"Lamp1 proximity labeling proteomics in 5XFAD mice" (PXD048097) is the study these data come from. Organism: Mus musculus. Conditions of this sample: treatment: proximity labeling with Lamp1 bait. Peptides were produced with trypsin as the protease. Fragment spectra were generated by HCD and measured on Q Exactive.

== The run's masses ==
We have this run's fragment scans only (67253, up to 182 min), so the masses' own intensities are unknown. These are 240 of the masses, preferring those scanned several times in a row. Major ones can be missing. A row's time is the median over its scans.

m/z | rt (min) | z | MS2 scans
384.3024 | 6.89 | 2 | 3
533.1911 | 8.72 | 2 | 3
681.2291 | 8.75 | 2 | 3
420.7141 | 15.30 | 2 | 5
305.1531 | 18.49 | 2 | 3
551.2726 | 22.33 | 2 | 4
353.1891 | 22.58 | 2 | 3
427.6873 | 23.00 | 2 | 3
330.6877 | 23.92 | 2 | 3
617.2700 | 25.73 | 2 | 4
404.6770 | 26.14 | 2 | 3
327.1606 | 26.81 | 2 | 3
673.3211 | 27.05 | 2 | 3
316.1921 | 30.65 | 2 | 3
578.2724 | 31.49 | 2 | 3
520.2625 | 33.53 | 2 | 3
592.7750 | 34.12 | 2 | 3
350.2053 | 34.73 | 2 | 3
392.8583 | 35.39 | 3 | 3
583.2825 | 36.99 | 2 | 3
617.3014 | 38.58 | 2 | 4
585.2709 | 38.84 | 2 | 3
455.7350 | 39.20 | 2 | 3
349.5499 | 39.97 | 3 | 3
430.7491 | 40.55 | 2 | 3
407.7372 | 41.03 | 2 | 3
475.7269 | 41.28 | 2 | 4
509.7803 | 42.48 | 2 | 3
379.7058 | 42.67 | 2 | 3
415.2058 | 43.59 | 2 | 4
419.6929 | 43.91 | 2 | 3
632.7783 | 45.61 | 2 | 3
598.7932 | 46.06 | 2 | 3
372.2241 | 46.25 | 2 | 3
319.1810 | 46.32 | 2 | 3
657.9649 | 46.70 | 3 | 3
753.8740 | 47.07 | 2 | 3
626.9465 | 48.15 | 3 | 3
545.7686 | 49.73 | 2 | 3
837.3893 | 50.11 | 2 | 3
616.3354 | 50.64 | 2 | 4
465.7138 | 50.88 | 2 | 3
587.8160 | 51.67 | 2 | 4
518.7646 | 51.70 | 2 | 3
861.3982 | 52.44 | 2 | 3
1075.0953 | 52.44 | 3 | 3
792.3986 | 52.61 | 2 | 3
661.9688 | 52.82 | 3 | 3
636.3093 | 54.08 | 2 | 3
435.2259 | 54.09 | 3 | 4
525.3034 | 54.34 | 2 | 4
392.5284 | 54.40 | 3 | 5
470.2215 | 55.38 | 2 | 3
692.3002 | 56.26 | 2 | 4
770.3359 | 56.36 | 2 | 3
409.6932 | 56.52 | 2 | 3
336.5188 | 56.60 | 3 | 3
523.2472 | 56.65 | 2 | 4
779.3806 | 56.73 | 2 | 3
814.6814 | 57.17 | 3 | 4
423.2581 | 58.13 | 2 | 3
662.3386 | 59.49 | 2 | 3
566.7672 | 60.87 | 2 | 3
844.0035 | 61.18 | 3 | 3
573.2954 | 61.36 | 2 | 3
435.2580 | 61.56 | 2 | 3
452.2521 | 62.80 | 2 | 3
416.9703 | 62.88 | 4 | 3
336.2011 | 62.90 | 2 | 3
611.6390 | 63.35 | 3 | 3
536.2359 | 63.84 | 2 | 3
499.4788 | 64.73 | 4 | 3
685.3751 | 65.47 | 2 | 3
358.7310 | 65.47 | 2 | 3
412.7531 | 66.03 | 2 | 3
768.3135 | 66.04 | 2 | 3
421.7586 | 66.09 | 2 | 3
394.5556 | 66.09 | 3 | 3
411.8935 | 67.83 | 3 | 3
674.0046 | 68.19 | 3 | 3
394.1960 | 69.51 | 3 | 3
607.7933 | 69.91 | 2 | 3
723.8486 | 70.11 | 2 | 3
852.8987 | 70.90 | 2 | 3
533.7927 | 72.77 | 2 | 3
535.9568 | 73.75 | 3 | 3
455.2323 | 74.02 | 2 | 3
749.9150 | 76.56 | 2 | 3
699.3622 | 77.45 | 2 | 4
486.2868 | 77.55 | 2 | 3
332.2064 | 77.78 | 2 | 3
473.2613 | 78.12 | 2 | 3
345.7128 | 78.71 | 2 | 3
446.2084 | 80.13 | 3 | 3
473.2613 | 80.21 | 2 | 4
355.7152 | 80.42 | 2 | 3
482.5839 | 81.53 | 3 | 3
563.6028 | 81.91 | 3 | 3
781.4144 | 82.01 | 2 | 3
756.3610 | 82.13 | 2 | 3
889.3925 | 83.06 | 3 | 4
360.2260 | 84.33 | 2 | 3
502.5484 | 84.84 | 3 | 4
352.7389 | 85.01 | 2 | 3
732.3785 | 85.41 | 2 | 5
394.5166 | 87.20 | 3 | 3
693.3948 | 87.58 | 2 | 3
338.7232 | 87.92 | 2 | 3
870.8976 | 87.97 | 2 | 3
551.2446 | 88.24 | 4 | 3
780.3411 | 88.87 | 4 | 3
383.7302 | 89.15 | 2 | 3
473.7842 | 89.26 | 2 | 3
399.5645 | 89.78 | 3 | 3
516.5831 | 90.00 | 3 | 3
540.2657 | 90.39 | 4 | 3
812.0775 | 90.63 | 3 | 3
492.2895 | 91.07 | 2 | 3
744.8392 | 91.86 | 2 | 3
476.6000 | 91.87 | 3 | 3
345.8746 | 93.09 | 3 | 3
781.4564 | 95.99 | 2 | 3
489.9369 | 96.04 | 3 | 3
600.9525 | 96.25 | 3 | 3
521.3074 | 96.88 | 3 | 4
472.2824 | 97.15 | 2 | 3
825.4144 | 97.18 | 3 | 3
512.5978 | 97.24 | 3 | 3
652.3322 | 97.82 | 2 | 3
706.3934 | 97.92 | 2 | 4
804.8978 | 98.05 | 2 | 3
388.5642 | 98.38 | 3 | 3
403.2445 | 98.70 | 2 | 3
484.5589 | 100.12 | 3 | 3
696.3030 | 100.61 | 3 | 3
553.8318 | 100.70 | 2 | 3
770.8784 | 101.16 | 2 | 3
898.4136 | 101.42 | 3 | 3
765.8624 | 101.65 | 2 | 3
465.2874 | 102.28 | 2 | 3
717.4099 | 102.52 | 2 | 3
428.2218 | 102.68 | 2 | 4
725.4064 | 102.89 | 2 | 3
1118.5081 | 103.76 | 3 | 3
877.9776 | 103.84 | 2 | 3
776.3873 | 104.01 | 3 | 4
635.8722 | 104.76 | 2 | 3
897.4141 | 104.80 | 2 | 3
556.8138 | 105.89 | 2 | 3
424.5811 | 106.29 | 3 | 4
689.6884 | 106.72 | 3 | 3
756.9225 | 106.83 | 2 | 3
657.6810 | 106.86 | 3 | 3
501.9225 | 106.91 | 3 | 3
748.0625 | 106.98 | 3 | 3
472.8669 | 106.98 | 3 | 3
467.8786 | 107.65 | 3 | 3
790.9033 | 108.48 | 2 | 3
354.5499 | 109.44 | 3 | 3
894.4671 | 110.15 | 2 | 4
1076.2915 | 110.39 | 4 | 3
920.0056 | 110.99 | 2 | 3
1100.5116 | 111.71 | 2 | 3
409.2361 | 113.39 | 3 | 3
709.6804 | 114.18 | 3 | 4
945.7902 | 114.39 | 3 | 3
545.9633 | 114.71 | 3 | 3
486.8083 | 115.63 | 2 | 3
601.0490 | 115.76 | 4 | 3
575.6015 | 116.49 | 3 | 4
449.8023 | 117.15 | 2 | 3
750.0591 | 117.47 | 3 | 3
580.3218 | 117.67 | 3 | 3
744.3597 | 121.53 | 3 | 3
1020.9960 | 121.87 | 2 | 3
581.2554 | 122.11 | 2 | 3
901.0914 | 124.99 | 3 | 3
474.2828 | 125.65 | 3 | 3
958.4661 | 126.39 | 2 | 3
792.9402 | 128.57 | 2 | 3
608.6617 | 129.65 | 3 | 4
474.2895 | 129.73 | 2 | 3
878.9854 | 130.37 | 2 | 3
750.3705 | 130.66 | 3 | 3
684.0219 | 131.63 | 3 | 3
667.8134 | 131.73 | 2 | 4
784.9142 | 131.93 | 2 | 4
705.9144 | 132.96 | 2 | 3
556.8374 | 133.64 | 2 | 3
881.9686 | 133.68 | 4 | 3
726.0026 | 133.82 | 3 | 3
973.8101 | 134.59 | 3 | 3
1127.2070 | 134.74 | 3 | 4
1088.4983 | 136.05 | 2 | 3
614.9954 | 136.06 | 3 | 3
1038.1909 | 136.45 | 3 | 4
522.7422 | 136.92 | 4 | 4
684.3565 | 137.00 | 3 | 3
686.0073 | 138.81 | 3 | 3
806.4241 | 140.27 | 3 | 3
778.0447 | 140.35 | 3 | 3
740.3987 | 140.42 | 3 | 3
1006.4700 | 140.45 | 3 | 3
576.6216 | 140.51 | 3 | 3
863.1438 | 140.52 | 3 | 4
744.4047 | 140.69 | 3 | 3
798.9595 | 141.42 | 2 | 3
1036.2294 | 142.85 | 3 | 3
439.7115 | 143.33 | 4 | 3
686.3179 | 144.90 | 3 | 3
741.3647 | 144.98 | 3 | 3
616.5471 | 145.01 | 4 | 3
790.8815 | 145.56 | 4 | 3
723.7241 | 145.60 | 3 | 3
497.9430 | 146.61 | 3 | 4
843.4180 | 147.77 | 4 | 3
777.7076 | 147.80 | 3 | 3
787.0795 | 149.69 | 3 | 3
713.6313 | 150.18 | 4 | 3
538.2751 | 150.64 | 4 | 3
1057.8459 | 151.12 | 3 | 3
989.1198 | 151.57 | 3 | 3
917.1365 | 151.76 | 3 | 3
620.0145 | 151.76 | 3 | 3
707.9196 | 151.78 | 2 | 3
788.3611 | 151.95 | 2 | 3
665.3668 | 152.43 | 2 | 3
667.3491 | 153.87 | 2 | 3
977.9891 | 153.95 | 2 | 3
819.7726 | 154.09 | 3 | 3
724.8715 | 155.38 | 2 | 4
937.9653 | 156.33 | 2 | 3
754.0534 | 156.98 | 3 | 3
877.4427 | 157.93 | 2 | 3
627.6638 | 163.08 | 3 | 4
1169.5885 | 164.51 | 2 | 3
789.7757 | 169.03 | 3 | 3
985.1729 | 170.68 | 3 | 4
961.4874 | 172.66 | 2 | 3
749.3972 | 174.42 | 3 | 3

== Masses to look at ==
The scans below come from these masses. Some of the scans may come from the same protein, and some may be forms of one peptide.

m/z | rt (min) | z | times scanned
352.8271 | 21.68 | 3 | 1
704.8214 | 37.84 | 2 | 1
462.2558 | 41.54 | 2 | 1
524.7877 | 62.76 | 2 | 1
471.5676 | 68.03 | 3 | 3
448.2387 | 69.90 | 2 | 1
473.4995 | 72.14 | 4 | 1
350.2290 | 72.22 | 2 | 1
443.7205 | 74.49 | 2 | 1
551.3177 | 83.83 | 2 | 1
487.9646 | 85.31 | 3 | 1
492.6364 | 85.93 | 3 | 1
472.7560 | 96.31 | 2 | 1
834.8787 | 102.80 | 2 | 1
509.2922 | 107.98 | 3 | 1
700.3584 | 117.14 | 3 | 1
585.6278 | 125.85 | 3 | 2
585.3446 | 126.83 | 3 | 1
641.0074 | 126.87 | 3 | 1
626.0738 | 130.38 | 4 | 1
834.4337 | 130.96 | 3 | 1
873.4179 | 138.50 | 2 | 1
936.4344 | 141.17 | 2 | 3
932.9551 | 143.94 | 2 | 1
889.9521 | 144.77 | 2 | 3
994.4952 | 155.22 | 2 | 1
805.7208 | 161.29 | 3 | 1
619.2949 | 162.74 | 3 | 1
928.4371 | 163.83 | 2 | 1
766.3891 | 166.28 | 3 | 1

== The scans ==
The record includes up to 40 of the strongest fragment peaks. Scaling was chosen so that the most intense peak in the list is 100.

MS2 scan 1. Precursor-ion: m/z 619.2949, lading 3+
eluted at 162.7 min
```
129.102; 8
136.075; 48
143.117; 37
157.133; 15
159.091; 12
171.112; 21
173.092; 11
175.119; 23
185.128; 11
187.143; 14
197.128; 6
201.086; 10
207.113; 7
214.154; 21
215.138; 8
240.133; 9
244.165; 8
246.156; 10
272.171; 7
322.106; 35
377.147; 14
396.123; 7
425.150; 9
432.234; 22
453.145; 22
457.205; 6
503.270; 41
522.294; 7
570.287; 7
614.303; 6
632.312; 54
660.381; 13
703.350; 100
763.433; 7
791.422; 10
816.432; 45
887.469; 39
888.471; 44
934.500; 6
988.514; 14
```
Proposed sequence: AVC[+47.9847]MLSNTTAIAEAWAR
Confidence in the match: 90%
Next best: none
From: Tubulin alpha-1A chain (Tuba1a, P68369) (or a close relative)
Fragment assignments: y1 at 175.119 | y2 at 246.156 | y3 at 432.234 | y4 at 503.270 | y5 at 632.312 | y6 at 703.350 | y7 at 816.432 | y8 at 887.469 | y9 at 988.514 | b2 at 171.112 | b3 at 322.106 | b4 at 453.145 | y5-H2O at 614.303 | a2 at 143.117 | a4 at 425.150 | int(AI-CO) at 157.133 | int(TA) at 173.092 | int(AI) at 185.128 | int(AE) at 201.086 | int(C[+47.9847]ML) at 396.123 | W immonium at 159.091

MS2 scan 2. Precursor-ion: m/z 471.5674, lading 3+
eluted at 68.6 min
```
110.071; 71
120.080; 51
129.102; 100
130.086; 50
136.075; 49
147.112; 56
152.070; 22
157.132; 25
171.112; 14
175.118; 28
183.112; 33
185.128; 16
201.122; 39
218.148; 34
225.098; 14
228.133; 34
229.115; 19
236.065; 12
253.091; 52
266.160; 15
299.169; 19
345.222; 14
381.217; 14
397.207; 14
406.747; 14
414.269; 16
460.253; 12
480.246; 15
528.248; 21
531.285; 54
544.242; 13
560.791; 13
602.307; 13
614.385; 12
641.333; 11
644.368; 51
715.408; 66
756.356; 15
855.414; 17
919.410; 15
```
Proposed sequence: LDHKFDLM[+31.9898]YAK
Confidence in the match: 90%
Next best: none
From: Tubulin alpha-1A chain (Tuba1a, P68369) (or a close relative)
Fragment assignments: y1 at 147.112 | y2 at 218.148 | y3 at 381.217 | y4 at 544.242 | y7 at 919.410 | b2 at 229.115 | b5 at 641.333 | b6 at 756.356 | y1-H2O at 129.102 | y1-NH3 at 130.086 | a2 at 201.122 | int(DHKF) at 528.248 | H immonium at 110.071 | F immonium at 120.080 | Y immonium at 136.075

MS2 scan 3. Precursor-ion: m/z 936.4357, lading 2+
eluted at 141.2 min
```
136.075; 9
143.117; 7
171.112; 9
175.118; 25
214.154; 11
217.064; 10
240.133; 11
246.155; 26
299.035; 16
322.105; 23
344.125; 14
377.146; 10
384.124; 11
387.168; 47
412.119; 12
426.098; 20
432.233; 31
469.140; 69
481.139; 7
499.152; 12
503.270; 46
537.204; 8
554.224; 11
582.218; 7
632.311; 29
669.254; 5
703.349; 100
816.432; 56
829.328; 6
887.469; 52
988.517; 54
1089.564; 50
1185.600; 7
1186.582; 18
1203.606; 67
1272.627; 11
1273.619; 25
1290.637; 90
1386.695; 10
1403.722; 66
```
Relative to scan 1, the neutral mass is about 15.99 Da heavier. Shared peaks include scan 1's y2, y3, y4, y5, y6, y7, y8 and y9. Shifted by that mass: that scan's b4 to 469.140.
Proposed sequence: AVC[+47.9847]M[+15.9949]LSNTTAIAEAWAR
Confidence in the match: 90%
Next best: none
From: Tubulin alpha-1A chain (Tuba1a, P68369) (or a close relative)
Fragment assignments: y1 at 175.118 | y2 at 246.155 | y3 at 432.233 | y4 at 503.270 | y5 at 632.311 | y6 at 703.349 | y7 at 816.432 | y8 at 887.469 | y9 at 988.517 | y10 at 1089.564 | y11 at 1203.606 | y12 at 1290.637 | y13 at 1403.722 | b2 at 171.112 | b3 at 322.105 | b4 at 469.140 | b5 at 582.218 | b6 at 669.254 | y11-H2O at 1185.600 | y11-NH3 at 1186.582 | y12-H2O at 1272.627 | y12-NH3 at 1273.619 | y13-NH3 at 1386.695 | a2 at 143.117 | int(C[+47.9847]M[+15.9949]) at 299.035 | int(C[+47.9847]M[+15.9949]L) at 412.119 | int(C[+47.9847]M[+15.9949]LS) at 499.152

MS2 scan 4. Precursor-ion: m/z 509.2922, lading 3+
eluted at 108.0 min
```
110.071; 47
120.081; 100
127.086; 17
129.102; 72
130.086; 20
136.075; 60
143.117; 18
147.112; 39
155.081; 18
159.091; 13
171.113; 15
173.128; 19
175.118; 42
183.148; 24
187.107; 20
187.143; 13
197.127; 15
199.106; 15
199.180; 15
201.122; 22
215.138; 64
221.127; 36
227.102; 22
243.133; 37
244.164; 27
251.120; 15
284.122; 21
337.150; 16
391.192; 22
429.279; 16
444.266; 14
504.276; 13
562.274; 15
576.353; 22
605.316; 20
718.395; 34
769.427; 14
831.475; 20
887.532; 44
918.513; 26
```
Proposed sequence: IEIGPEPTLFGKPK
Confidence in the match: 90%
Next best: none
From: Phosphatidylinositide phosphatase SAC2 (Inpp5f, Q8CDA1)
Fragment assignments: y1 at 147.112 | y2 at 244.164 | y4 at 429.279 | y5 at 576.353 | y8 at 887.532 | y8++ at 444.266 | b2 at 243.133 | y1-H2O at 129.102 | y1-NH3 at 130.086 | a2 at 215.138 | int(GPE) at 284.122 | F immonium at 120.081

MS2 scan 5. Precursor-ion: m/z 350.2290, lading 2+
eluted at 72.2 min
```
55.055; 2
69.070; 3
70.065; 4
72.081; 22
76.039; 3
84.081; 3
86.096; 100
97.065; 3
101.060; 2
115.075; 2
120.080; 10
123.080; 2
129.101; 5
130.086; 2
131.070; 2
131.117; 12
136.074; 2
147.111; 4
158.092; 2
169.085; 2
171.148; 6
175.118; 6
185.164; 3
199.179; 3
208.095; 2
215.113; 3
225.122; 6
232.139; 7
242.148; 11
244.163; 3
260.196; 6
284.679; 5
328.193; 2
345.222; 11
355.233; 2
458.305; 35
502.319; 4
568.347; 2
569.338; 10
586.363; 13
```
Proposed sequence: LAGLIGR
Confidence in the match: 40%
Next best: LAGLLGR 40%
From: Bone morphogenetic protein 7 (Bmp7, P23359) (or a close relative), if the peptide is right
Fragment assignments (first sequence): y1 at 175.118 | y2 at 232.139 | y3 at 345.222 | y4 at 458.305 | y6 at 586.363 | b3 at 242.148 | b4 at 355.233 | y1-NH3 at 158.092 | y2-NH3 at 215.113 | y3-NH3 at 328.193 | y6-NH3 at 569.338 | L/I immonium at 86.096

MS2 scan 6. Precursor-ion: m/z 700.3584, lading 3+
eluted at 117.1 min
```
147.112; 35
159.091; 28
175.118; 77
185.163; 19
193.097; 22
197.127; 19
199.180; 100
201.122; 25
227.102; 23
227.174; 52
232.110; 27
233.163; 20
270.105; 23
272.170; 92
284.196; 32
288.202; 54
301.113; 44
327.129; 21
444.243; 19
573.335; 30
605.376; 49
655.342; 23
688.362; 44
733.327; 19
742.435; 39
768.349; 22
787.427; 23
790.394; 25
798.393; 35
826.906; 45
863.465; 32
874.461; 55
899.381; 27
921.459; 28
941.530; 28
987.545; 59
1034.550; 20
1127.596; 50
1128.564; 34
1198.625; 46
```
Proposed sequence: LLGYGPGDQAGEAQHGFLLR
Confidence in the match: 99%
Next best: none
From: UMP-CMP kinase 2, mitochondrial (Cmpk2, Q3U5Q7)
Fragment assignments: y1 at 175.118 | y2 at 288.202 | y5 at 605.376 | y6 at 742.435 | y8 at 941.530 | y10 at 1127.596 | y11 at 1198.625 | y15++ at 798.393 | y16++ at 826.906 | b2 at 227.174 | b3 at 284.196 | y12-NH3++ at 655.342 | a2 at 199.180 | int(PGD) at 270.105 | int(GDQ) at 301.113 | int(GPGD) at 327.129

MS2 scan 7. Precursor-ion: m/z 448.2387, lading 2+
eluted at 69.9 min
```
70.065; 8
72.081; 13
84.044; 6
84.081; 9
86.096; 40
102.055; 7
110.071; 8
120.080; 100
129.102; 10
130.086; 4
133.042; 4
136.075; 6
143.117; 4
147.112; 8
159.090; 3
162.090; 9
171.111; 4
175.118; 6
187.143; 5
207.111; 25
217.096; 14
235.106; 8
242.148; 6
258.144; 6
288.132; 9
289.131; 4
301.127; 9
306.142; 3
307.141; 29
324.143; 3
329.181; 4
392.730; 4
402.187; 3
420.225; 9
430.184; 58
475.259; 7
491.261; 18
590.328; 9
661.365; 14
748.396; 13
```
Proposed sequence: FSAVALC[+57.0215]K
Confidence in the match: 99%
Next best: none
From: Ubiquitin carboxyl-terminal hydrolase isozyme L1 (Uchl1, Q9R0P9)
Fragment assignments: y1 at 147.112 | y2 at 307.141 | y3 at 420.225 | y4 at 491.261 | y5 at 590.328 | y6 at 661.365 | y7 at 748.396 | b2 at 235.106 | b3 at 306.142 | y1-H2O at 129.102 | y1-NH3 at 130.086 | y2-H2O at 289.131 | b2-H2O at 217.096 | b3-H2O at 288.132 | a2 at 207.111 | int(AV-CO) at 143.117 | int(AV) at 171.111 | int(AVA) at 242.148 | int(SAV) at 258.144 | int(SAVA) at 329.181 | V immonium at 72.081 | K-NH3 immonium at 84.081 | L/I immonium at 86.096 | F immonium at 120.080 | C(cam) immonium at 133.042

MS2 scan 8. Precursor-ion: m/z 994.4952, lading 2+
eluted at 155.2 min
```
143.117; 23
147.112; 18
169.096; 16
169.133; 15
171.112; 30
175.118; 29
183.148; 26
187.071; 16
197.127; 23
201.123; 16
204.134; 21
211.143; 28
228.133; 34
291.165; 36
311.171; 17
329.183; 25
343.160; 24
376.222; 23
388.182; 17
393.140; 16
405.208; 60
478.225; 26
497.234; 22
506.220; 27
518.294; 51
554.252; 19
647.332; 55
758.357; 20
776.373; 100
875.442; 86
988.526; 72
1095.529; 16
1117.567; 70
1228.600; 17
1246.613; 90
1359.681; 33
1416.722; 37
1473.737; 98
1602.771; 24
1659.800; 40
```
Proposed sequence: VAGTGEGGLEELVEELNSGK
Confidence in the match: 99%
Next best: none
From: Drebrin-like protein (Dbnl, Q62418)
Fragment assignments: y1 at 147.112 | y2 at 204.134 | y3 at 291.165 | y4 at 405.208 | y5 at 518.294 | y6 at 647.332 | y7 at 776.373 | y8 at 875.442 | y9 at 988.526 | y10 at 1117.567 | y11 at 1246.613 | y12 at 1359.681 | y13 at 1416.722 | y14 at 1473.737 | y15 at 1602.771 | y16 at 1659.800 | b2 at 171.112 | b3 at 228.133 | b4 at 329.183 | y4-NH3 at 388.182 | y7-H2O at 758.357 | y11-H2O at 1228.600 | b4-H2O at 311.171 | b6-H2O at 497.234 | b7-H2O at 554.252 | b12-H2O at 1095.529 | a2 at 143.117 | int(GE) at 187.071

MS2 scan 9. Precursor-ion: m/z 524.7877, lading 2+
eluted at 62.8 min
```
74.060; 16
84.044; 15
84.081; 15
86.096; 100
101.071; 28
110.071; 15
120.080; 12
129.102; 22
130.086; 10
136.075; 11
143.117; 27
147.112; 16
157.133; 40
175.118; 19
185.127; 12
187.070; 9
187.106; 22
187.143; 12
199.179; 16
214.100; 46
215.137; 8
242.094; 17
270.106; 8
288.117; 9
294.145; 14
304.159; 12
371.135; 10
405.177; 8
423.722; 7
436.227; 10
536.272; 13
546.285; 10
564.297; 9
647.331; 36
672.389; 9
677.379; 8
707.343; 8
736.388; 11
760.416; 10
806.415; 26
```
Proposed sequence: ALQTVIEM[+15.9949]K
Confidence in the match: 99%
Next best: none
From: ERC protein 2 (Erc2, Q6PH08) (or a close relative)
Fragment assignments: y1 at 147.112 | y2 at 294.145 | y4 at 536.272 | y6 at 736.388 | b2 at 185.127 | y1-H2O at 129.102 | y1-NH3 at 130.086 | y3-H2O at 405.177 | y6-CH4SO at 672.389 | y7-H2O++ at 423.722 | a2 at 157.133 | T immonium at 74.060 | E-H2O immonium at 84.044 | K-NH3 immonium at 84.081 | L/I immonium at 86.096 | Q immonium at 101.071
Looks chimeric with: ADTLTLEER (2+, m/z 524.27): y1 at 175.118 | b2 at 187.070 | b3 at 288.117 | y2 at 304.159 | y4 at 546.285 | y5 at 647.331 | y6 at 760.416

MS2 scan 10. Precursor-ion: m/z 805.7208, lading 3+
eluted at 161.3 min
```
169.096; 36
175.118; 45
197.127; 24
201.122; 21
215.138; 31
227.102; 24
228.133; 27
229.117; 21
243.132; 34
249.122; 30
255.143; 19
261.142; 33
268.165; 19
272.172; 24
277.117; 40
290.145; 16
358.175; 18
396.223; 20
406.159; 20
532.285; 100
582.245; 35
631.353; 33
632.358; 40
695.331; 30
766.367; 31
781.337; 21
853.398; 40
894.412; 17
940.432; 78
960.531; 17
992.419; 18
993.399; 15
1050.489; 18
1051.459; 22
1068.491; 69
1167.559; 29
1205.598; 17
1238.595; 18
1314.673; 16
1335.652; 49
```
Proposed sequence: EFVEEFIWPAVQSSALYEDR
Confidence in the match: 99%
Next best: none
From: Argininosuccinate synthase (Ass1, P16460)
Fragment assignments: y1 at 175.118 | y2 at 290.145 | y4 at 582.245 | y5 at 695.331 | y6 at 766.367 | y7 at 853.398 | y8 at 940.432 | y9 at 1068.491 | y10 at 1167.559 | y11 at 1238.595 | y12 at 1335.652 | b2 at 277.117 | b6 at 781.337 | b7 at 894.412 | y9-H2O at 1050.489 | y9-NH3 at 1051.459 | b3-H2O at 358.175 | a2 at 249.122 | int(PA) at 169.096 | int(VE-CO) at 201.122 | int(VQ) at 228.133 | int(VE) at 229.117 | int(PAV) at 268.165 | int(PAVQ) at 396.223 | int(EEF) at 406.159

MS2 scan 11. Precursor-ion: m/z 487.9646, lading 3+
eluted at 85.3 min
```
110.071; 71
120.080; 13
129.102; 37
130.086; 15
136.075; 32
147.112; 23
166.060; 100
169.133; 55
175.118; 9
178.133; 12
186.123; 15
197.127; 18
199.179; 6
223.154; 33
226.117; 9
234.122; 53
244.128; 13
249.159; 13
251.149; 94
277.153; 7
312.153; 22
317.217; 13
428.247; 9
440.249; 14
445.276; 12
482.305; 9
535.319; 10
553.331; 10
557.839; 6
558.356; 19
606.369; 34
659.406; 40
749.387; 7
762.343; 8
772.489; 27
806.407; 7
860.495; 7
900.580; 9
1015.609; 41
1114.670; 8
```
Proposed sequence: IHPVDKLTIQGLK
Confidence in the match: 99%
Next best: none
From: Aconitate hydratase, mitochondrial (Aco2, Q99KI0)
Fragment assignments: y1 at 147.112 | y3 at 317.217 | y4 at 445.276 | y5 at 558.356 | y6 at 659.406 | y7 at 772.489 | y8 at 900.580 | y9 at 1015.609 | y10 at 1114.670 | y10++ at 557.839 | y11++ at 606.369 | b2 at 251.149 | y1-H2O at 129.102 | y1-NH3 at 130.086 | y4-NH3 at 428.247 | a2 at 223.154 | int(PV-CO) at 169.133 | int(PV) at 197.127 | int(DK) at 244.128 | int(PVD) at 312.153 | int(PVDK) at 440.249 | int(PVDKL) at 553.331 | H immonium at 110.071

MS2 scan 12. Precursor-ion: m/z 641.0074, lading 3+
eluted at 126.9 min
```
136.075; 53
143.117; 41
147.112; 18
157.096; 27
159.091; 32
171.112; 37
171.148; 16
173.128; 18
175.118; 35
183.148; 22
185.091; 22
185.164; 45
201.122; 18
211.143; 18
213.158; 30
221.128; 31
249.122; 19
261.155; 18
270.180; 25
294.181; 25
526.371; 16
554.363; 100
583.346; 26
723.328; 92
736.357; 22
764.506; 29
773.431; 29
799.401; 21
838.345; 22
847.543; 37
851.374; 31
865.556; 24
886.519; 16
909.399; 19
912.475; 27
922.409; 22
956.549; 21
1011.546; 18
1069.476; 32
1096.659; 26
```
Proposed sequence: K[+14.0157]QGLLPLTFADPSDYNK
Confidence in the match: 90%
Next best: none
From: Aconitate hydratase, mitochondrial (Aco2, Q99KI0)
Fragment assignments: y1 at 147.112 | y2 at 261.155 | y6 at 723.328 | y7 at 838.345 | y8 at 909.399 | b5 at 554.363 | b7 at 764.506 | b8 at 865.556 | b8-H2O at 847.543 | a5 at 526.371 | Y immonium at 136.075

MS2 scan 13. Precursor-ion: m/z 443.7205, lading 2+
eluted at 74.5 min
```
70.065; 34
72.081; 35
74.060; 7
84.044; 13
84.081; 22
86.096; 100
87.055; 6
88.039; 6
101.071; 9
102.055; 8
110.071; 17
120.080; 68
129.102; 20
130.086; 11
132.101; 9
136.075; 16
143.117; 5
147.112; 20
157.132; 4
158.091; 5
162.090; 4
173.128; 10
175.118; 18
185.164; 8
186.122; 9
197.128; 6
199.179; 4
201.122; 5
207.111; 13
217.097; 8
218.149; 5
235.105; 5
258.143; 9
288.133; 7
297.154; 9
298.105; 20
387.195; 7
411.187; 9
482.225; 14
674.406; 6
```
Compared with scan 7, the neutral mass is about 9.04 Da lighter. Recurring here: scan 7's b2 and y1. Shifted by that mass: that scan's y2 to 298.105, y3 to 411.187, y4 to 482.225.
Proposed sequence: FSAVALC[+47.9847]K
Confidence in the match: 90%
Next best: none
From: Ubiquitin carboxyl-terminal hydrolase isozyme L1 (Uchl1, Q9R0P9)
Fragment assignments: y1 at 147.112 | y2 at 298.105 | y3 at 411.187 | y4 at 482.225 | b2 at 235.105 | y1-H2O at 129.102 | y1-NH3 at 130.086 | b2-H2O at 217.097 | b3-H2O at 288.133 | a2 at 207.111 | int(SAV) at 258.143 | V immonium at 72.081 | K-NH3 immonium at 84.081 | L/I immonium at 86.096 | F immonium at 120.080

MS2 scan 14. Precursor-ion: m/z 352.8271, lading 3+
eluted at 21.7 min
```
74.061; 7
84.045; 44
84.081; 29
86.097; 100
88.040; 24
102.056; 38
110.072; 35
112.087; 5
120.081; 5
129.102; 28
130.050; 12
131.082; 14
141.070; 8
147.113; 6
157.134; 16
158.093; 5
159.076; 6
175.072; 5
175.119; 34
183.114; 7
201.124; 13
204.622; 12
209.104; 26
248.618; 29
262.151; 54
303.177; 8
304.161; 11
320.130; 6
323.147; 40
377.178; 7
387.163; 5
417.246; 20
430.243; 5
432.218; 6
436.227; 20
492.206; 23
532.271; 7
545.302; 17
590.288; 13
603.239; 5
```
Proposed sequence: AHNIEDDSR
Confidence in the match: 99%
Next best: none
From: ERC protein 2 (Erc2, Q6PH08)
Fragment assignments: y1 at 175.119 | y2 at 262.151 | y3 at 377.178 | y4 at 492.206 | b2 at 209.104 | b3 at 323.147 | b4 at 436.227 | y1-NH3 at 158.093 | y5-H2O at 603.239 | E-H2O immonium at 84.045 | L/I immonium at 86.097 | D immonium at 88.040 | E immonium at 102.056 | H immonium at 110.072 | R-NH3 immonium at 112.087

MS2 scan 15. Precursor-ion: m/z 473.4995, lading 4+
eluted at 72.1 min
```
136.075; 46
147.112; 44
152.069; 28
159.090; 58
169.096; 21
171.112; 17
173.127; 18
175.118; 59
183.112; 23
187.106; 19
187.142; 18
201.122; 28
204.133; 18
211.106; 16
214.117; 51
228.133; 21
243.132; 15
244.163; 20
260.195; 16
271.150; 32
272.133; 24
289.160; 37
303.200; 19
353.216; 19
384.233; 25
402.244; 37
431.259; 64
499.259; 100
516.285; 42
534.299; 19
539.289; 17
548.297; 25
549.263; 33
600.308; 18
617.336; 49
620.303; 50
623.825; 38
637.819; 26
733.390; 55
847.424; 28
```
Proposed sequence: RNLDIERP[+15.9949]TYTNLNR
Confidence in the match: 60%
Next best: none
From: Tubulin alpha-1A chain (Tuba1a, P68369) (or a close relative), if the peptide is right
Fragment assignments: y1 at 175.118 | y2 at 289.160 | y3 at 402.244 | y4 at 516.285 | y5 at 617.336 | b2 at 271.150 | b3 at 384.233 | b4 at 499.259 | b10++ at 637.819 | y2-NH3 at 272.133 | y5-NH3 at 600.308 | Y immonium at 136.075

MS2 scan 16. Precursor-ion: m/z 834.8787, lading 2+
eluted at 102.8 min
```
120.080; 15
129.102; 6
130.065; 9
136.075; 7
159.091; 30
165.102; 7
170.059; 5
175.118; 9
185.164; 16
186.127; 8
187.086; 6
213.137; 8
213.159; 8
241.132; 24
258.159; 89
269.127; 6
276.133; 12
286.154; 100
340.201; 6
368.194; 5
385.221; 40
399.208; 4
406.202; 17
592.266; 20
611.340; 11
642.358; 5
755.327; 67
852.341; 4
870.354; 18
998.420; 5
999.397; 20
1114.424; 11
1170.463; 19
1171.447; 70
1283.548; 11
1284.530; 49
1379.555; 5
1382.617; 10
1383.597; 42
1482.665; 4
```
Proposed sequence: WVVIGDEN[+0.9840]YGEGSSR
Confidence in the match: 99%
Next best: none
From: Aconitate hydratase, mitochondrial (Aco2, Q99KI0)
Fragment assignments: y1 at 175.118 | y4 at 406.202 | y6 at 592.266 | y7 at 755.327 | y8 at 870.354 | y9 at 999.397 | y10 at 1114.424 | y11 at 1171.447 | y12 at 1284.530 | y13 at 1383.597 | y14 at 1482.665 | b2 at 286.154 | b3 at 385.221 | y8-H2O at 852.341 | a2 at 258.159 | int(VI-CO) at 185.164 | int(VI) at 213.159 | Y immonium at 136.075 | W immonium at 159.091

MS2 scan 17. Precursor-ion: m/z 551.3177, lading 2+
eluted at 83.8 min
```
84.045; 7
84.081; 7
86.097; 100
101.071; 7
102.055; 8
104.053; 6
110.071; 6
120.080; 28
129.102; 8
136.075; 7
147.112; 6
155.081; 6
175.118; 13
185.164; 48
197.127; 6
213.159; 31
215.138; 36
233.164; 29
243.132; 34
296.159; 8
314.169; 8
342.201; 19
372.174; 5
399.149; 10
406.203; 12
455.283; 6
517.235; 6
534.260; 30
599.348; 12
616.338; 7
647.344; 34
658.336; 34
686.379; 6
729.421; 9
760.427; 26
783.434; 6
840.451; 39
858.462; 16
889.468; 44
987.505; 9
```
Proposed sequence: VLELIQSSGR
Confidence in the match: 99%
Next best: none
From: UMP-CMP kinase 2, mitochondrial (Cmpk2, Q3U5Q7)
Fragment assignments: y1 at 175.118 | y4 at 406.203 | y5 at 534.260 | y6 at 647.344 | y7 at 760.427 | y8 at 889.468 | b2 at 213.159 | b3 at 342.201 | b4 at 455.283 | y5-NH3 at 517.235 | a2 at 185.164 | int(LE-CO) at 215.138 | int(LE) at 243.132 | E-H2O immonium at 84.045 | L/I immonium at 86.097 | Q immonium at 101.071 | E immonium at 102.055

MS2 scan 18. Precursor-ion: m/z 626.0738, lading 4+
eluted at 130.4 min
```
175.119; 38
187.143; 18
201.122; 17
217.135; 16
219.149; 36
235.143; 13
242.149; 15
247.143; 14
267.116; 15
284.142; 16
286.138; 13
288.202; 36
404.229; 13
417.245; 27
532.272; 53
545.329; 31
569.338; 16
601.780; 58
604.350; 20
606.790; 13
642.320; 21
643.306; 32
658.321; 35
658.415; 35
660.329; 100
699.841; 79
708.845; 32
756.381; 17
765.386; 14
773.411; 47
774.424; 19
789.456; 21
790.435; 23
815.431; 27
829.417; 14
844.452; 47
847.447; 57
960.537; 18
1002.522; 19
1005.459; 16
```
Proposed sequence: VSHEENQHLQLTIQALQDELR
Confidence in the match: 99%
Next best: none
From: ERC protein 2 (Erc2, Q6PH08)
Fragment assignments: y1 at 175.119 | y2 at 288.202 | y3 at 417.245 | y4 at 532.272 | y5 at 660.329 | y6 at 773.411 | y7 at 844.452 | b10++ at 601.780 | b11++ at 658.321 | b12++ at 708.845 | b13++ at 765.386 | b14++ at 829.417 | y5-H2O at 642.320 | y5-NH3 at 643.306 | y6-NH3 at 756.381 | b12-H2O++ at 699.841 | int(LQ) at 242.149

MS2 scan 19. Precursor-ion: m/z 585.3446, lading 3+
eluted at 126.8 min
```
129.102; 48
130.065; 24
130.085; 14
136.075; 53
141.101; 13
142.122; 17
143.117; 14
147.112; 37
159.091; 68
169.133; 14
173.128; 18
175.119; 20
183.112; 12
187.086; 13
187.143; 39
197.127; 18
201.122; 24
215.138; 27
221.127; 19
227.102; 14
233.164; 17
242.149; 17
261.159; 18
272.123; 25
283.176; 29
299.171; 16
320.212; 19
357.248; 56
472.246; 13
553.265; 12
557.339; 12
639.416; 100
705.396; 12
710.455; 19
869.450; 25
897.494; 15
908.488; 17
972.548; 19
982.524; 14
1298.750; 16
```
Proposed sequence: LTIQGLK[+27.9949]DFAPGKPLK
Confidence in the match: 80%
Next best: none
From: Aconitate hydratase, mitochondrial (Aco2, Q99KI0), if the peptide is right
Fragment assignments: y1 at 147.112 | y3 at 357.248 | y6 at 639.416 | y6++ at 320.212 | y7 at 710.455 | y9 at 972.548 | y12 at 1298.750 | b2 at 215.138 | b8 at 897.494 | y1-H2O at 129.102 | y1-NH3 at 130.085 | y13-NH3++ at 705.396 | b2-H2O at 197.127 | a2 at 187.143 | int(PGK) at 283.176 | int(IQG) at 299.171

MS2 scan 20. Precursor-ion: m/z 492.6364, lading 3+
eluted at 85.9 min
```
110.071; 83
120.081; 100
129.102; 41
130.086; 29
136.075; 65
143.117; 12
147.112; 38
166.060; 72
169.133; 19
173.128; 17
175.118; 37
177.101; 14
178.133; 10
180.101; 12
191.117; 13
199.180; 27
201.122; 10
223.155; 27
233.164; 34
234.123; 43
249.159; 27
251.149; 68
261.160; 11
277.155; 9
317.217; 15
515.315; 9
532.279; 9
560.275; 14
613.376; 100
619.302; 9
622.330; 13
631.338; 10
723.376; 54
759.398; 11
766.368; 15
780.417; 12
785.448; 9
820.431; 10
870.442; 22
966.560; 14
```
Proposed sequence: IHPVDK[+14.0157]LTIQGLK
Confidence in the match: 30%
Next best: IHPVD[+14.0157]KLTIQGLK 5%
From: Aconitate hydratase, mitochondrial (Aco2, Q99KI0), if the peptide is right
Fragment assignments (first sequence): y1 at 147.112 | y3 at 317.217 | y9++ at 515.315 | y11++ at 613.376 | b2 at 251.149 | y1-H2O at 129.102 | y1-NH3 at 130.086 | a2 at 223.155 | H immonium at 110.071

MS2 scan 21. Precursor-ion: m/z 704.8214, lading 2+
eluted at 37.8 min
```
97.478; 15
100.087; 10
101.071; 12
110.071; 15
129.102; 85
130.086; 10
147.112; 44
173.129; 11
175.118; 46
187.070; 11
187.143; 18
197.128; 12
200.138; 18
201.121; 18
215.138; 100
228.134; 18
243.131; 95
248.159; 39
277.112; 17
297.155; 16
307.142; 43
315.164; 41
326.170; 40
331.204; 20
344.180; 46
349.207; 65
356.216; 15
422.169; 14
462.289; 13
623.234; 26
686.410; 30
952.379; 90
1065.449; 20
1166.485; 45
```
Proposed sequence: LETLSNQNSDC[+57.0215]K
Confidence in the match: 99%
Next best: none
From: ERC protein 2 (Erc2, Q6PH08)
Fragment assignments: y1 at 147.112 | y2 at 307.142 | y3 at 422.169 | y5 at 623.234 | y8 at 952.379 | y9 at 1065.449 | b2 at 243.131 | b3 at 344.180 | y1-H2O at 129.102 | y1-NH3 at 130.086 | b3-H2O at 326.170 | a2 at 215.138 | int(LS-CO) at 173.129 | int(LS) at 201.121 | int(LSN-H2O) at 297.155 | int(LSN) at 315.164 | Q immonium at 101.071

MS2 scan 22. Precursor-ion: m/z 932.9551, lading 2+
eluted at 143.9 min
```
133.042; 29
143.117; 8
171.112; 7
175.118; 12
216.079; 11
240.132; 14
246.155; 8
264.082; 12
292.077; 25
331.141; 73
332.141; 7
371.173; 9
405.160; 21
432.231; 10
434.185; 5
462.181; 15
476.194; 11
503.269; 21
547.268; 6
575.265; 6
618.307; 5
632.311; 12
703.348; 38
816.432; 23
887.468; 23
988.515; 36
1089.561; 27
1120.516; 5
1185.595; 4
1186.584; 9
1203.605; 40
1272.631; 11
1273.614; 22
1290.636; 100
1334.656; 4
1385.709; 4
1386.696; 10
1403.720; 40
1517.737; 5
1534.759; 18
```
Against scan 1, this peptide measures about 9.03 Da heavier. Shared peaks include that scan's y2, y3, y4, y5, y6, y7, y8 and y9. Shifted by that mass: scan 1's b3 to 331.141, b4 to 462.181.
Proposed sequence: AVC[+57.0215]MLSNTTAIAEAWAR
Confidence in the match: 99%
Next best: none
From: Tubulin alpha-1A chain (Tuba1a, P68369) (or a close relative)
Fragment assignments: y1 at 175.118 | y2 at 246.155 | y3 at 432.231 | y4 at 503.269 | y5 at 632.311 | y6 at 703.348 | y7 at 816.432 | y8 at 887.468 | y9 at 988.515 | y10 at 1089.561 | y11 at 1203.605 | y12 at 1290.636 | y13 at 1403.720 | y14 at 1534.759 | b2 at 171.112 | b3 at 331.141 | b4 at 462.181 | b5 at 575.265 | y11-H2O at 1185.595 | y11-NH3 at 1186.584 | y12-H2O at 1272.631 | y12-NH3 at 1273.614 | y13-H2O at 1385.709 | y13-NH3 at 1386.696 | y14-NH3 at 1517.737 | a2 at 143.117 | a4 at 434.185 | a5 at 547.268 | int(C[+57.0215]M-CO) at 264.082 | int(C[+57.0215]M) at 292.077 | int(C[+57.0215]ML) at 405.160 | C(cam) immonium at 133.042

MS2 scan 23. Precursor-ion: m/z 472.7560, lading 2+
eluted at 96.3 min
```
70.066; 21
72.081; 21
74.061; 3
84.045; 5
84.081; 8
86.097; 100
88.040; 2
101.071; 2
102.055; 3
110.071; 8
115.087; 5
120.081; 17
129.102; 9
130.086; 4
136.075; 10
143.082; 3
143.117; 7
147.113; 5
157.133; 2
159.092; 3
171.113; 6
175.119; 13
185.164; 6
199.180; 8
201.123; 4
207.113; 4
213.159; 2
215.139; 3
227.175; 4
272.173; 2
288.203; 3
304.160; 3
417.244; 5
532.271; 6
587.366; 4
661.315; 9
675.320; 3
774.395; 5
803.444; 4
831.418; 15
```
Proposed sequence: LGLEDLER
Confidence in the match: 99%
Next best: none
From: Phosphatidylinositide phosphatase SAC2 (Inpp5f, Q8CDA1)
Fragment assignments: y1 at 175.119 | y2 at 304.160 | y3 at 417.244 | y4 at 532.271 | y5 at 661.315 | y6 at 774.395 | y7 at 831.418 | b2 at 171.113 | a2 at 143.117 | E-H2O immonium at 84.045 | L/I immonium at 86.097 | D immonium at 88.040 | E immonium at 102.055

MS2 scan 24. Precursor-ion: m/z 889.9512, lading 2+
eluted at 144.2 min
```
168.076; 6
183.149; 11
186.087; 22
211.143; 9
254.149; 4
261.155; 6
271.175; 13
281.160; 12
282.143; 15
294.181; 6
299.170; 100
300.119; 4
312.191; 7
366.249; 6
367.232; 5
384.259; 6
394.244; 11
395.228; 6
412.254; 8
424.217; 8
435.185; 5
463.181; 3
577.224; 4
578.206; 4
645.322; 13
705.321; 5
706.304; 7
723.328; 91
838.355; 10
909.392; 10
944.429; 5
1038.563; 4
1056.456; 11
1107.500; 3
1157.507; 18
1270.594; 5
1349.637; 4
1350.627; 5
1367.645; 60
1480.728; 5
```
Against scan 12, this peptide measures about 142.11 Da lighter. Shared peaks include scan 12's y2, y6, y7 and y8. Moved by the same mass: scan 12's b5 to 412.254 (b4 here).
Proposed sequence: QGLLPLTFADPSDYNK
Confidence in the match: 99%
Next best: none
From: Aconitate hydratase, mitochondrial (Aco2, Q99KI0)
Fragment assignments: y2 at 261.155 | y3 at 424.217 | y6 at 723.328 | y7 at 838.355 | y8 at 909.392 | y9 at 1056.456 | y10 at 1157.507 | y11 at 1270.594 | y12 at 1367.645 | y13 at 1480.728 | b2 at 186.087 | b3 at 299.170 | b4 at 412.254 | y6-H2O at 705.321 | y6-NH3 at 706.304 | y12-H2O at 1349.637 | y12-NH3 at 1350.627 | b2-H2O at 168.076 | b3-H2O at 281.160 | b3-NH3 at 282.143 | b4-H2O at 394.244 | b4-NH3 at 395.228 | b10-H2O at 1038.563 | a3 at 271.175 | a4 at 384.259 | int(LP-CO) at 183.149 | int(LP) at 211.143 | int(PLT-H2O) at 294.181 | int(DPS) at 300.119 | int(PLT) at 312.191 | int(TFAD) at 435.185 | int(PSDY) at 463.181 | int(PSDYN) at 577.224 | int(PLTFAD) at 645.322

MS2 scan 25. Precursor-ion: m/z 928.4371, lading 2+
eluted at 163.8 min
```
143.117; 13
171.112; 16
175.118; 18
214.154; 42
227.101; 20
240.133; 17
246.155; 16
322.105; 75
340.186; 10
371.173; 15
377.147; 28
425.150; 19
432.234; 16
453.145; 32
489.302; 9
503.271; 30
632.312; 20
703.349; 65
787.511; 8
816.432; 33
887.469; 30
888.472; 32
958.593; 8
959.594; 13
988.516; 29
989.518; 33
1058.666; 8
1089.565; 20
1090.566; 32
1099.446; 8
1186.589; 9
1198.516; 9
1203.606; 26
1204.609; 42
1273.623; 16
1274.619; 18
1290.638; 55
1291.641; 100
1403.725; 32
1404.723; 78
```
The same neutral mass as scan 1, in a different charge state. The peaks in common include that scan's y2, y3, y4, y5, y6, y7, y8 and y9.
Proposed sequence: AVC[+47.9847]MLSNTTAIAEAWAR
Confidence in the match: 90%
Next best: none
From: Tubulin alpha-1A chain (Tuba1a, P68369) (or a close relative)
Fragment assignments: y1 at 175.118 | y2 at 246.155 | y3 at 432.234 | y4 at 503.271 | y5 at 632.312 | y6 at 703.349 | y7 at 816.432 | y8 at 887.469 | y9 at 988.516 | y10 at 1089.565 | y11 at 1203.606 | y12 at 1290.638 | y13 at 1403.725 | b2 at 171.112 | b3 at 322.105 | b4 at 453.145 | y11-NH3 at 1186.589 | y12-NH3 at 1273.623 | a2 at 143.117 | a4 at 425.150 | y8 13C at 888.472 | y9 13C at 989.518 | y12-NH3 13C at 1274.619

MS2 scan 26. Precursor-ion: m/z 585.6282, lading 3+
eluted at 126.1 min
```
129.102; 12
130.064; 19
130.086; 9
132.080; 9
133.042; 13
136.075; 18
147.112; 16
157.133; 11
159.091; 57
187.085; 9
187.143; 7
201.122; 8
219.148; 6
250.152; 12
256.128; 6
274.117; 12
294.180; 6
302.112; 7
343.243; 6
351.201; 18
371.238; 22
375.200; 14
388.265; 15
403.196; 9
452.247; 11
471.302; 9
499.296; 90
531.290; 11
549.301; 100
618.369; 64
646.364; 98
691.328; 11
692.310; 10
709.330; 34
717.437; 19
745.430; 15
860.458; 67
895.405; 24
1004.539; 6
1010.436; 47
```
Proposed sequence: RTIQFVDWC[+57.0215]PTGFK
Confidence in the match: 99%
Next best: none
From: Tubulin alpha-1A chain (Tuba1a, P68369) (or a close relative)
Fragment assignments: y1 at 147.112 | y2 at 294.180 | y3 at 351.201 | y4 at 452.247 | y5 at 549.301 | y6 at 709.330 | y7 at 895.405 | y8 at 1010.436 | b3 at 371.238 | b4 at 499.296 | b4++ at 250.152 | b5 at 646.364 | b6 at 745.430 | b7 at 860.458 | y1-H2O at 129.102 | y1-NH3 at 130.086 | y5-H2O at 531.290 | y6-NH3 at 692.310 | a3 at 343.243 | a4 at 471.302 | a5 at 618.369 | a6 at 717.437 | int(PTG) at 256.128 | int(DW-CO) at 274.117 | int(DW) at 302.112 | int(QFV) at 375.200 | int(PTGF) at 403.196 | C(cam) immonium at 133.042 | W immonium at 159.091

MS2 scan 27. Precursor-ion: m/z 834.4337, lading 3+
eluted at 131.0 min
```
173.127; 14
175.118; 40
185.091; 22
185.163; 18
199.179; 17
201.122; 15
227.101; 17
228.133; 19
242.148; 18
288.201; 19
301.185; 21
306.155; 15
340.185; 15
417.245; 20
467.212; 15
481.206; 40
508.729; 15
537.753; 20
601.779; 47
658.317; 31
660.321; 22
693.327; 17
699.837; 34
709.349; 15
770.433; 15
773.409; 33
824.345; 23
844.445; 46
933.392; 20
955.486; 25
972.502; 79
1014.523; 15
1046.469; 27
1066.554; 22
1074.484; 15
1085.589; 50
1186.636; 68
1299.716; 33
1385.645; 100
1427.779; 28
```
The same neutral mass as scan 18, at another charge. The peaks in common include scan 18's b10++, b11++, y1, y2, y3, y5, y6 and y7.
Proposed sequence: VSHEENQHLQLTIQALQDELR
Confidence in the match: 99%
Next best: none
From: ERC protein 2 (Erc2, Q6PH08)
Fragment assignments: y1 at 175.118 | y2 at 288.201 | y3 at 417.245 | y5 at 660.321 | y6 at 773.409 | y7 at 844.445 | y8 at 972.502 | y9 at 1085.589 | y10 at 1186.636 | y11 at 1299.716 | y12 at 1427.779 | b7 at 824.345 | b8++ at 481.206 | b9 at 1074.484 | b9++ at 537.753 | b10++ at 601.779 | b11++ at 658.317 | y8-NH3 at 955.486 | b3-H2O at 306.155 | b12-H2O++ at 699.837 | int(LQ) at 242.148

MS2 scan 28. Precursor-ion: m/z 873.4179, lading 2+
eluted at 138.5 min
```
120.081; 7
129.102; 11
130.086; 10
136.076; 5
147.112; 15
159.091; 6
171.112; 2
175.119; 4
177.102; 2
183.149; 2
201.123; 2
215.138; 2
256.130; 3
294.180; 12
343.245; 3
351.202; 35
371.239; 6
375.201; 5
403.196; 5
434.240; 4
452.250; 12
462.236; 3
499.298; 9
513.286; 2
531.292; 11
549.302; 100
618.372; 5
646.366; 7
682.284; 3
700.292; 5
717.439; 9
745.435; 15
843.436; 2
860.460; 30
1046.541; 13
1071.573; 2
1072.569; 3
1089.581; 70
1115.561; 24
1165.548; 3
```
Against scan 26, the neutral mass is about 9.04 Da lighter. Shared peaks include that scan's b5, b6, b7, y1, y2, y3, y4 and y5. Shifted by that mass: that scan's y6 to 700.292.
Proposed sequence: RTIQFVDWC[+47.9847]PTGFK
Confidence in the match: 90%
Next best: none
From: Tubulin alpha-1A chain (Tuba1a, P68369) (or a close relative)
Fragment assignments: y1 at 147.112 | y2 at 294.180 | y3 at 351.202 | y4 at 452.250 | y5 at 549.302 | y6 at 700.292 | b3 at 371.239 | b4 at 499.298 | b5 at 646.366 | b6 at 745.435 | b7 at 860.460 | b8 at 1046.541 | y1-H2O at 129.102 | y1-NH3 at 130.086 | y4-H2O at 434.240 | y5-H2O at 531.292 | y6-H2O at 682.284 | b7-NH3 at 843.436 | a3 at 343.245 | a5 at 618.372 | a6 at 717.439 | int(TI) at 215.138 | int(PTG) at 256.130 | int(QFV) at 375.201 | int(PTGF) at 403.196 | F immonium at 120.081 | W immonium at 159.091

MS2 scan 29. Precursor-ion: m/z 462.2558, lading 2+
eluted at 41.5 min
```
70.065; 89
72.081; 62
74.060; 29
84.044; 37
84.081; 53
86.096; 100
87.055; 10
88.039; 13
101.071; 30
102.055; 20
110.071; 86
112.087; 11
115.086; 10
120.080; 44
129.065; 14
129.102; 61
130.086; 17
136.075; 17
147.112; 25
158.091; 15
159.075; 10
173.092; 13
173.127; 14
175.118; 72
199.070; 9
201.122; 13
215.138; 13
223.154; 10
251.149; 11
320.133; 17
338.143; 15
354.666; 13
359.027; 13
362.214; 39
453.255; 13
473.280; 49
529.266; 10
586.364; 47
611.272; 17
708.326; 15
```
Proposed sequence: EAHLANLR
Confidence in the match: 99%
Next best: none
From: ERC protein 2 (Erc2, Q6PH08)
Fragment assignments: y1 at 175.118 | y4 at 473.280 | y5 at 586.364 | y6++ at 362.214 | b3 at 338.143 | y1-NH3 at 158.091 | b3-H2O at 320.133 | a1 at 102.055 | a2 at 173.092 | int(HL-CO) at 223.154 | int(HL) at 251.149 | E-H2O immonium at 84.044 | L/I immonium at 86.096 | N immonium at 87.055 | H immonium at 110.071 | R-NH3 immonium at 112.087

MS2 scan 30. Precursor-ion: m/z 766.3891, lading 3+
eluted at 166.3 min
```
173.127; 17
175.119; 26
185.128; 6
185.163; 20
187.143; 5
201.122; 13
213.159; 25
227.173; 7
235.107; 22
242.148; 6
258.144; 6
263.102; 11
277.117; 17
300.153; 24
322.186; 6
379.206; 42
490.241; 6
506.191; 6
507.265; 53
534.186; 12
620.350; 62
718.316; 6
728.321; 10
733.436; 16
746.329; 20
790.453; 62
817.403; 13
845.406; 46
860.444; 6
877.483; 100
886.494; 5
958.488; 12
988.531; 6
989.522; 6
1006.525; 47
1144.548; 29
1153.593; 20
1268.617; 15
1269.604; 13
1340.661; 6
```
Proposed sequence: VLVDM[+15.9949]DGVLADFESGLLQGFR
Confidence in the match: 99%
Next best: none
From: 5'(3')-deoxyribonucleotidase, cytosolic type (Nt5c, Q9JM14)
Fragment assignments: y1 at 175.119 | y2 at 322.186 | y3 at 379.206 | y4 at 507.265 | y5 at 620.350 | y6 at 733.436 | y7 at 790.453 | y8 at 877.483 | y9 at 1006.525 | y10 at 1153.593 | y11 at 1268.617 | b2 at 213.159 | b7 at 746.329 | b8 at 845.406 | b9 at 958.488 | b11 at 1144.548 | y4-NH3 at 490.241 | b7-H2O at 728.321 | a2 at 185.163 | a8 at 817.403 | int(LA) at 185.128 | int(LL) at 227.173 | int(DF-CO) at 235.107 | int(LQ) at 242.148 | int(SGL) at 258.144 | int(DF) at 263.102 | int(FE) at 277.117 | int(LAD) at 300.153

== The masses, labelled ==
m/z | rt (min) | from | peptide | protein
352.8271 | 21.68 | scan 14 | AHNIEDDSR | Erc2
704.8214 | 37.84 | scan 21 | LETLSNQNSDC[+57.0215]K | Erc2
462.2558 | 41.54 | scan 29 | EAHLANLR | Erc2
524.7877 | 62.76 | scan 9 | ALQTVIEM[+15.9949]K | Erc2 (or a close relative)
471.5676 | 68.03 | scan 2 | LDHKFDLM[+31.9898]YAK | Tuba1a (or a close relative)
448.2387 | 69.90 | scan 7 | FSAVALC[+57.0215]K | Uchl1
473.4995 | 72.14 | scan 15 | RNLDIERP[+15.9949]TYTNLNR (uncertain) | Tuba1a (or a close relative), if the peptide is right
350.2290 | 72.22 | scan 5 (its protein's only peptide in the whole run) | LAGLIGR (only a guess) | Bmp7 (or a close relative), if the peptide is right (rests on one peptide)
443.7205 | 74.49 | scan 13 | FSAVALC[+47.9847]K | Uchl1
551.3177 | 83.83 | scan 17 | VLELIQSSGR | Cmpk2
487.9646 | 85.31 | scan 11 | IHPVDKLTIQGLK | Aco2
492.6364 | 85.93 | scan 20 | IHPVDK[+14.0157]LTIQGLK (only a guess) | Aco2, if the peptide is right
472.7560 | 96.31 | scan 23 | LGLEDLER | Inpp5f
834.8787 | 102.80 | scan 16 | WVVIGDEN[+0.9840]YGEGSSR | Aco2
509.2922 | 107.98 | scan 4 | IEIGPEPTLFGKPK | Inpp5f
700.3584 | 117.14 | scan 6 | LLGYGPGDQAGEAQHGFLLR | Cmpk2
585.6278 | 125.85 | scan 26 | RTIQFVDWC[+57.0215]PTGFK | Tuba1a (or a close relative)
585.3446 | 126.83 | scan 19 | LTIQGLK[+27.9949]DFAPGKPLK (uncertain) | Aco2, if the peptide is right
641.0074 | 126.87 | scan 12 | K[+14.0157]QGLLPLTFADPSDYNK | Aco2
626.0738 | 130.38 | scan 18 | VSHEENQHLQLTIQALQDELR | Erc2
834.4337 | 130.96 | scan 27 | VSHEENQHLQLTIQALQDELR | Erc2
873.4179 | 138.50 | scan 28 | RTIQFVDWC[+47.9847]PTGFK | Tuba1a (or a close relative)
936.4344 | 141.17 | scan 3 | AVC[+47.9847]M[+15.9949]LSNTTAIAEAWAR | Tuba1a (or a close relative)
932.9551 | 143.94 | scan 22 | AVC[+57.0215]MLSNTTAIAEAWAR | Tuba1a (or a close relative)
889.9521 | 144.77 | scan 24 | QGLLPLTFADPSDYNK | Aco2
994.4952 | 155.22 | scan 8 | VAGTGEGGLEELVEELNSGK | Dbnl
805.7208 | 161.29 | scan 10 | EFVEEFIWPAVQSSALYEDR | Ass1
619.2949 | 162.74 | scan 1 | AVC[+47.9847]MLSNTTAIAEAWAR | Tuba1a (or a close relative)
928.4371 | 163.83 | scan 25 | AVC[+47.9847]MLSNTTAIAEAWAR | Tuba1a (or a close relative)
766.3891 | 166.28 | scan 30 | VLVDM[+15.9949]DGVLADFESGLLQGFR | Nt5c

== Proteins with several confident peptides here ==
- Scans 1, 2, 3, 22, 25, 26 and 28: 3 peptides of Tubulin alpha-1A chain (Tuba1a, P68369). These scans cover residues 339-352 and 374-401 of its 451 residues. Each could also come from a close relative. Scan 15 may belong here too.
- Scans 4 and 23: 2 peptides of Phosphatidylinositide phosphatase SAC2 (Inpp5f, Q8CDA1). These scans cover residues 667-688 of its 1132 residues.
- Scans 6 and 17: 2 peptides of UMP-CMP kinase 2, mitochondrial (Cmpk2, Q3U5Q7). These scans cover residues 115-134 and 438-447 of its 447 residues.
- Scans 9, 14, 18, 21, 27 and 29: 5 peptides of ERC protein 2 (Erc2, Q6PH08). These scans cover residues 213-233, 375-383, 457-468, 688-696 and 834-841 of its 957 residues. 1 of the peptides could also come from a close relative.
- Scans 11, 12, 16 and 24: 4 peptides of Aconitate hydratase, mitochondrial (Aco2, Q99KI0). These scans cover residues 657-671 and 701-730 of its 780 residues. Scans 19 and 20 may belong here too.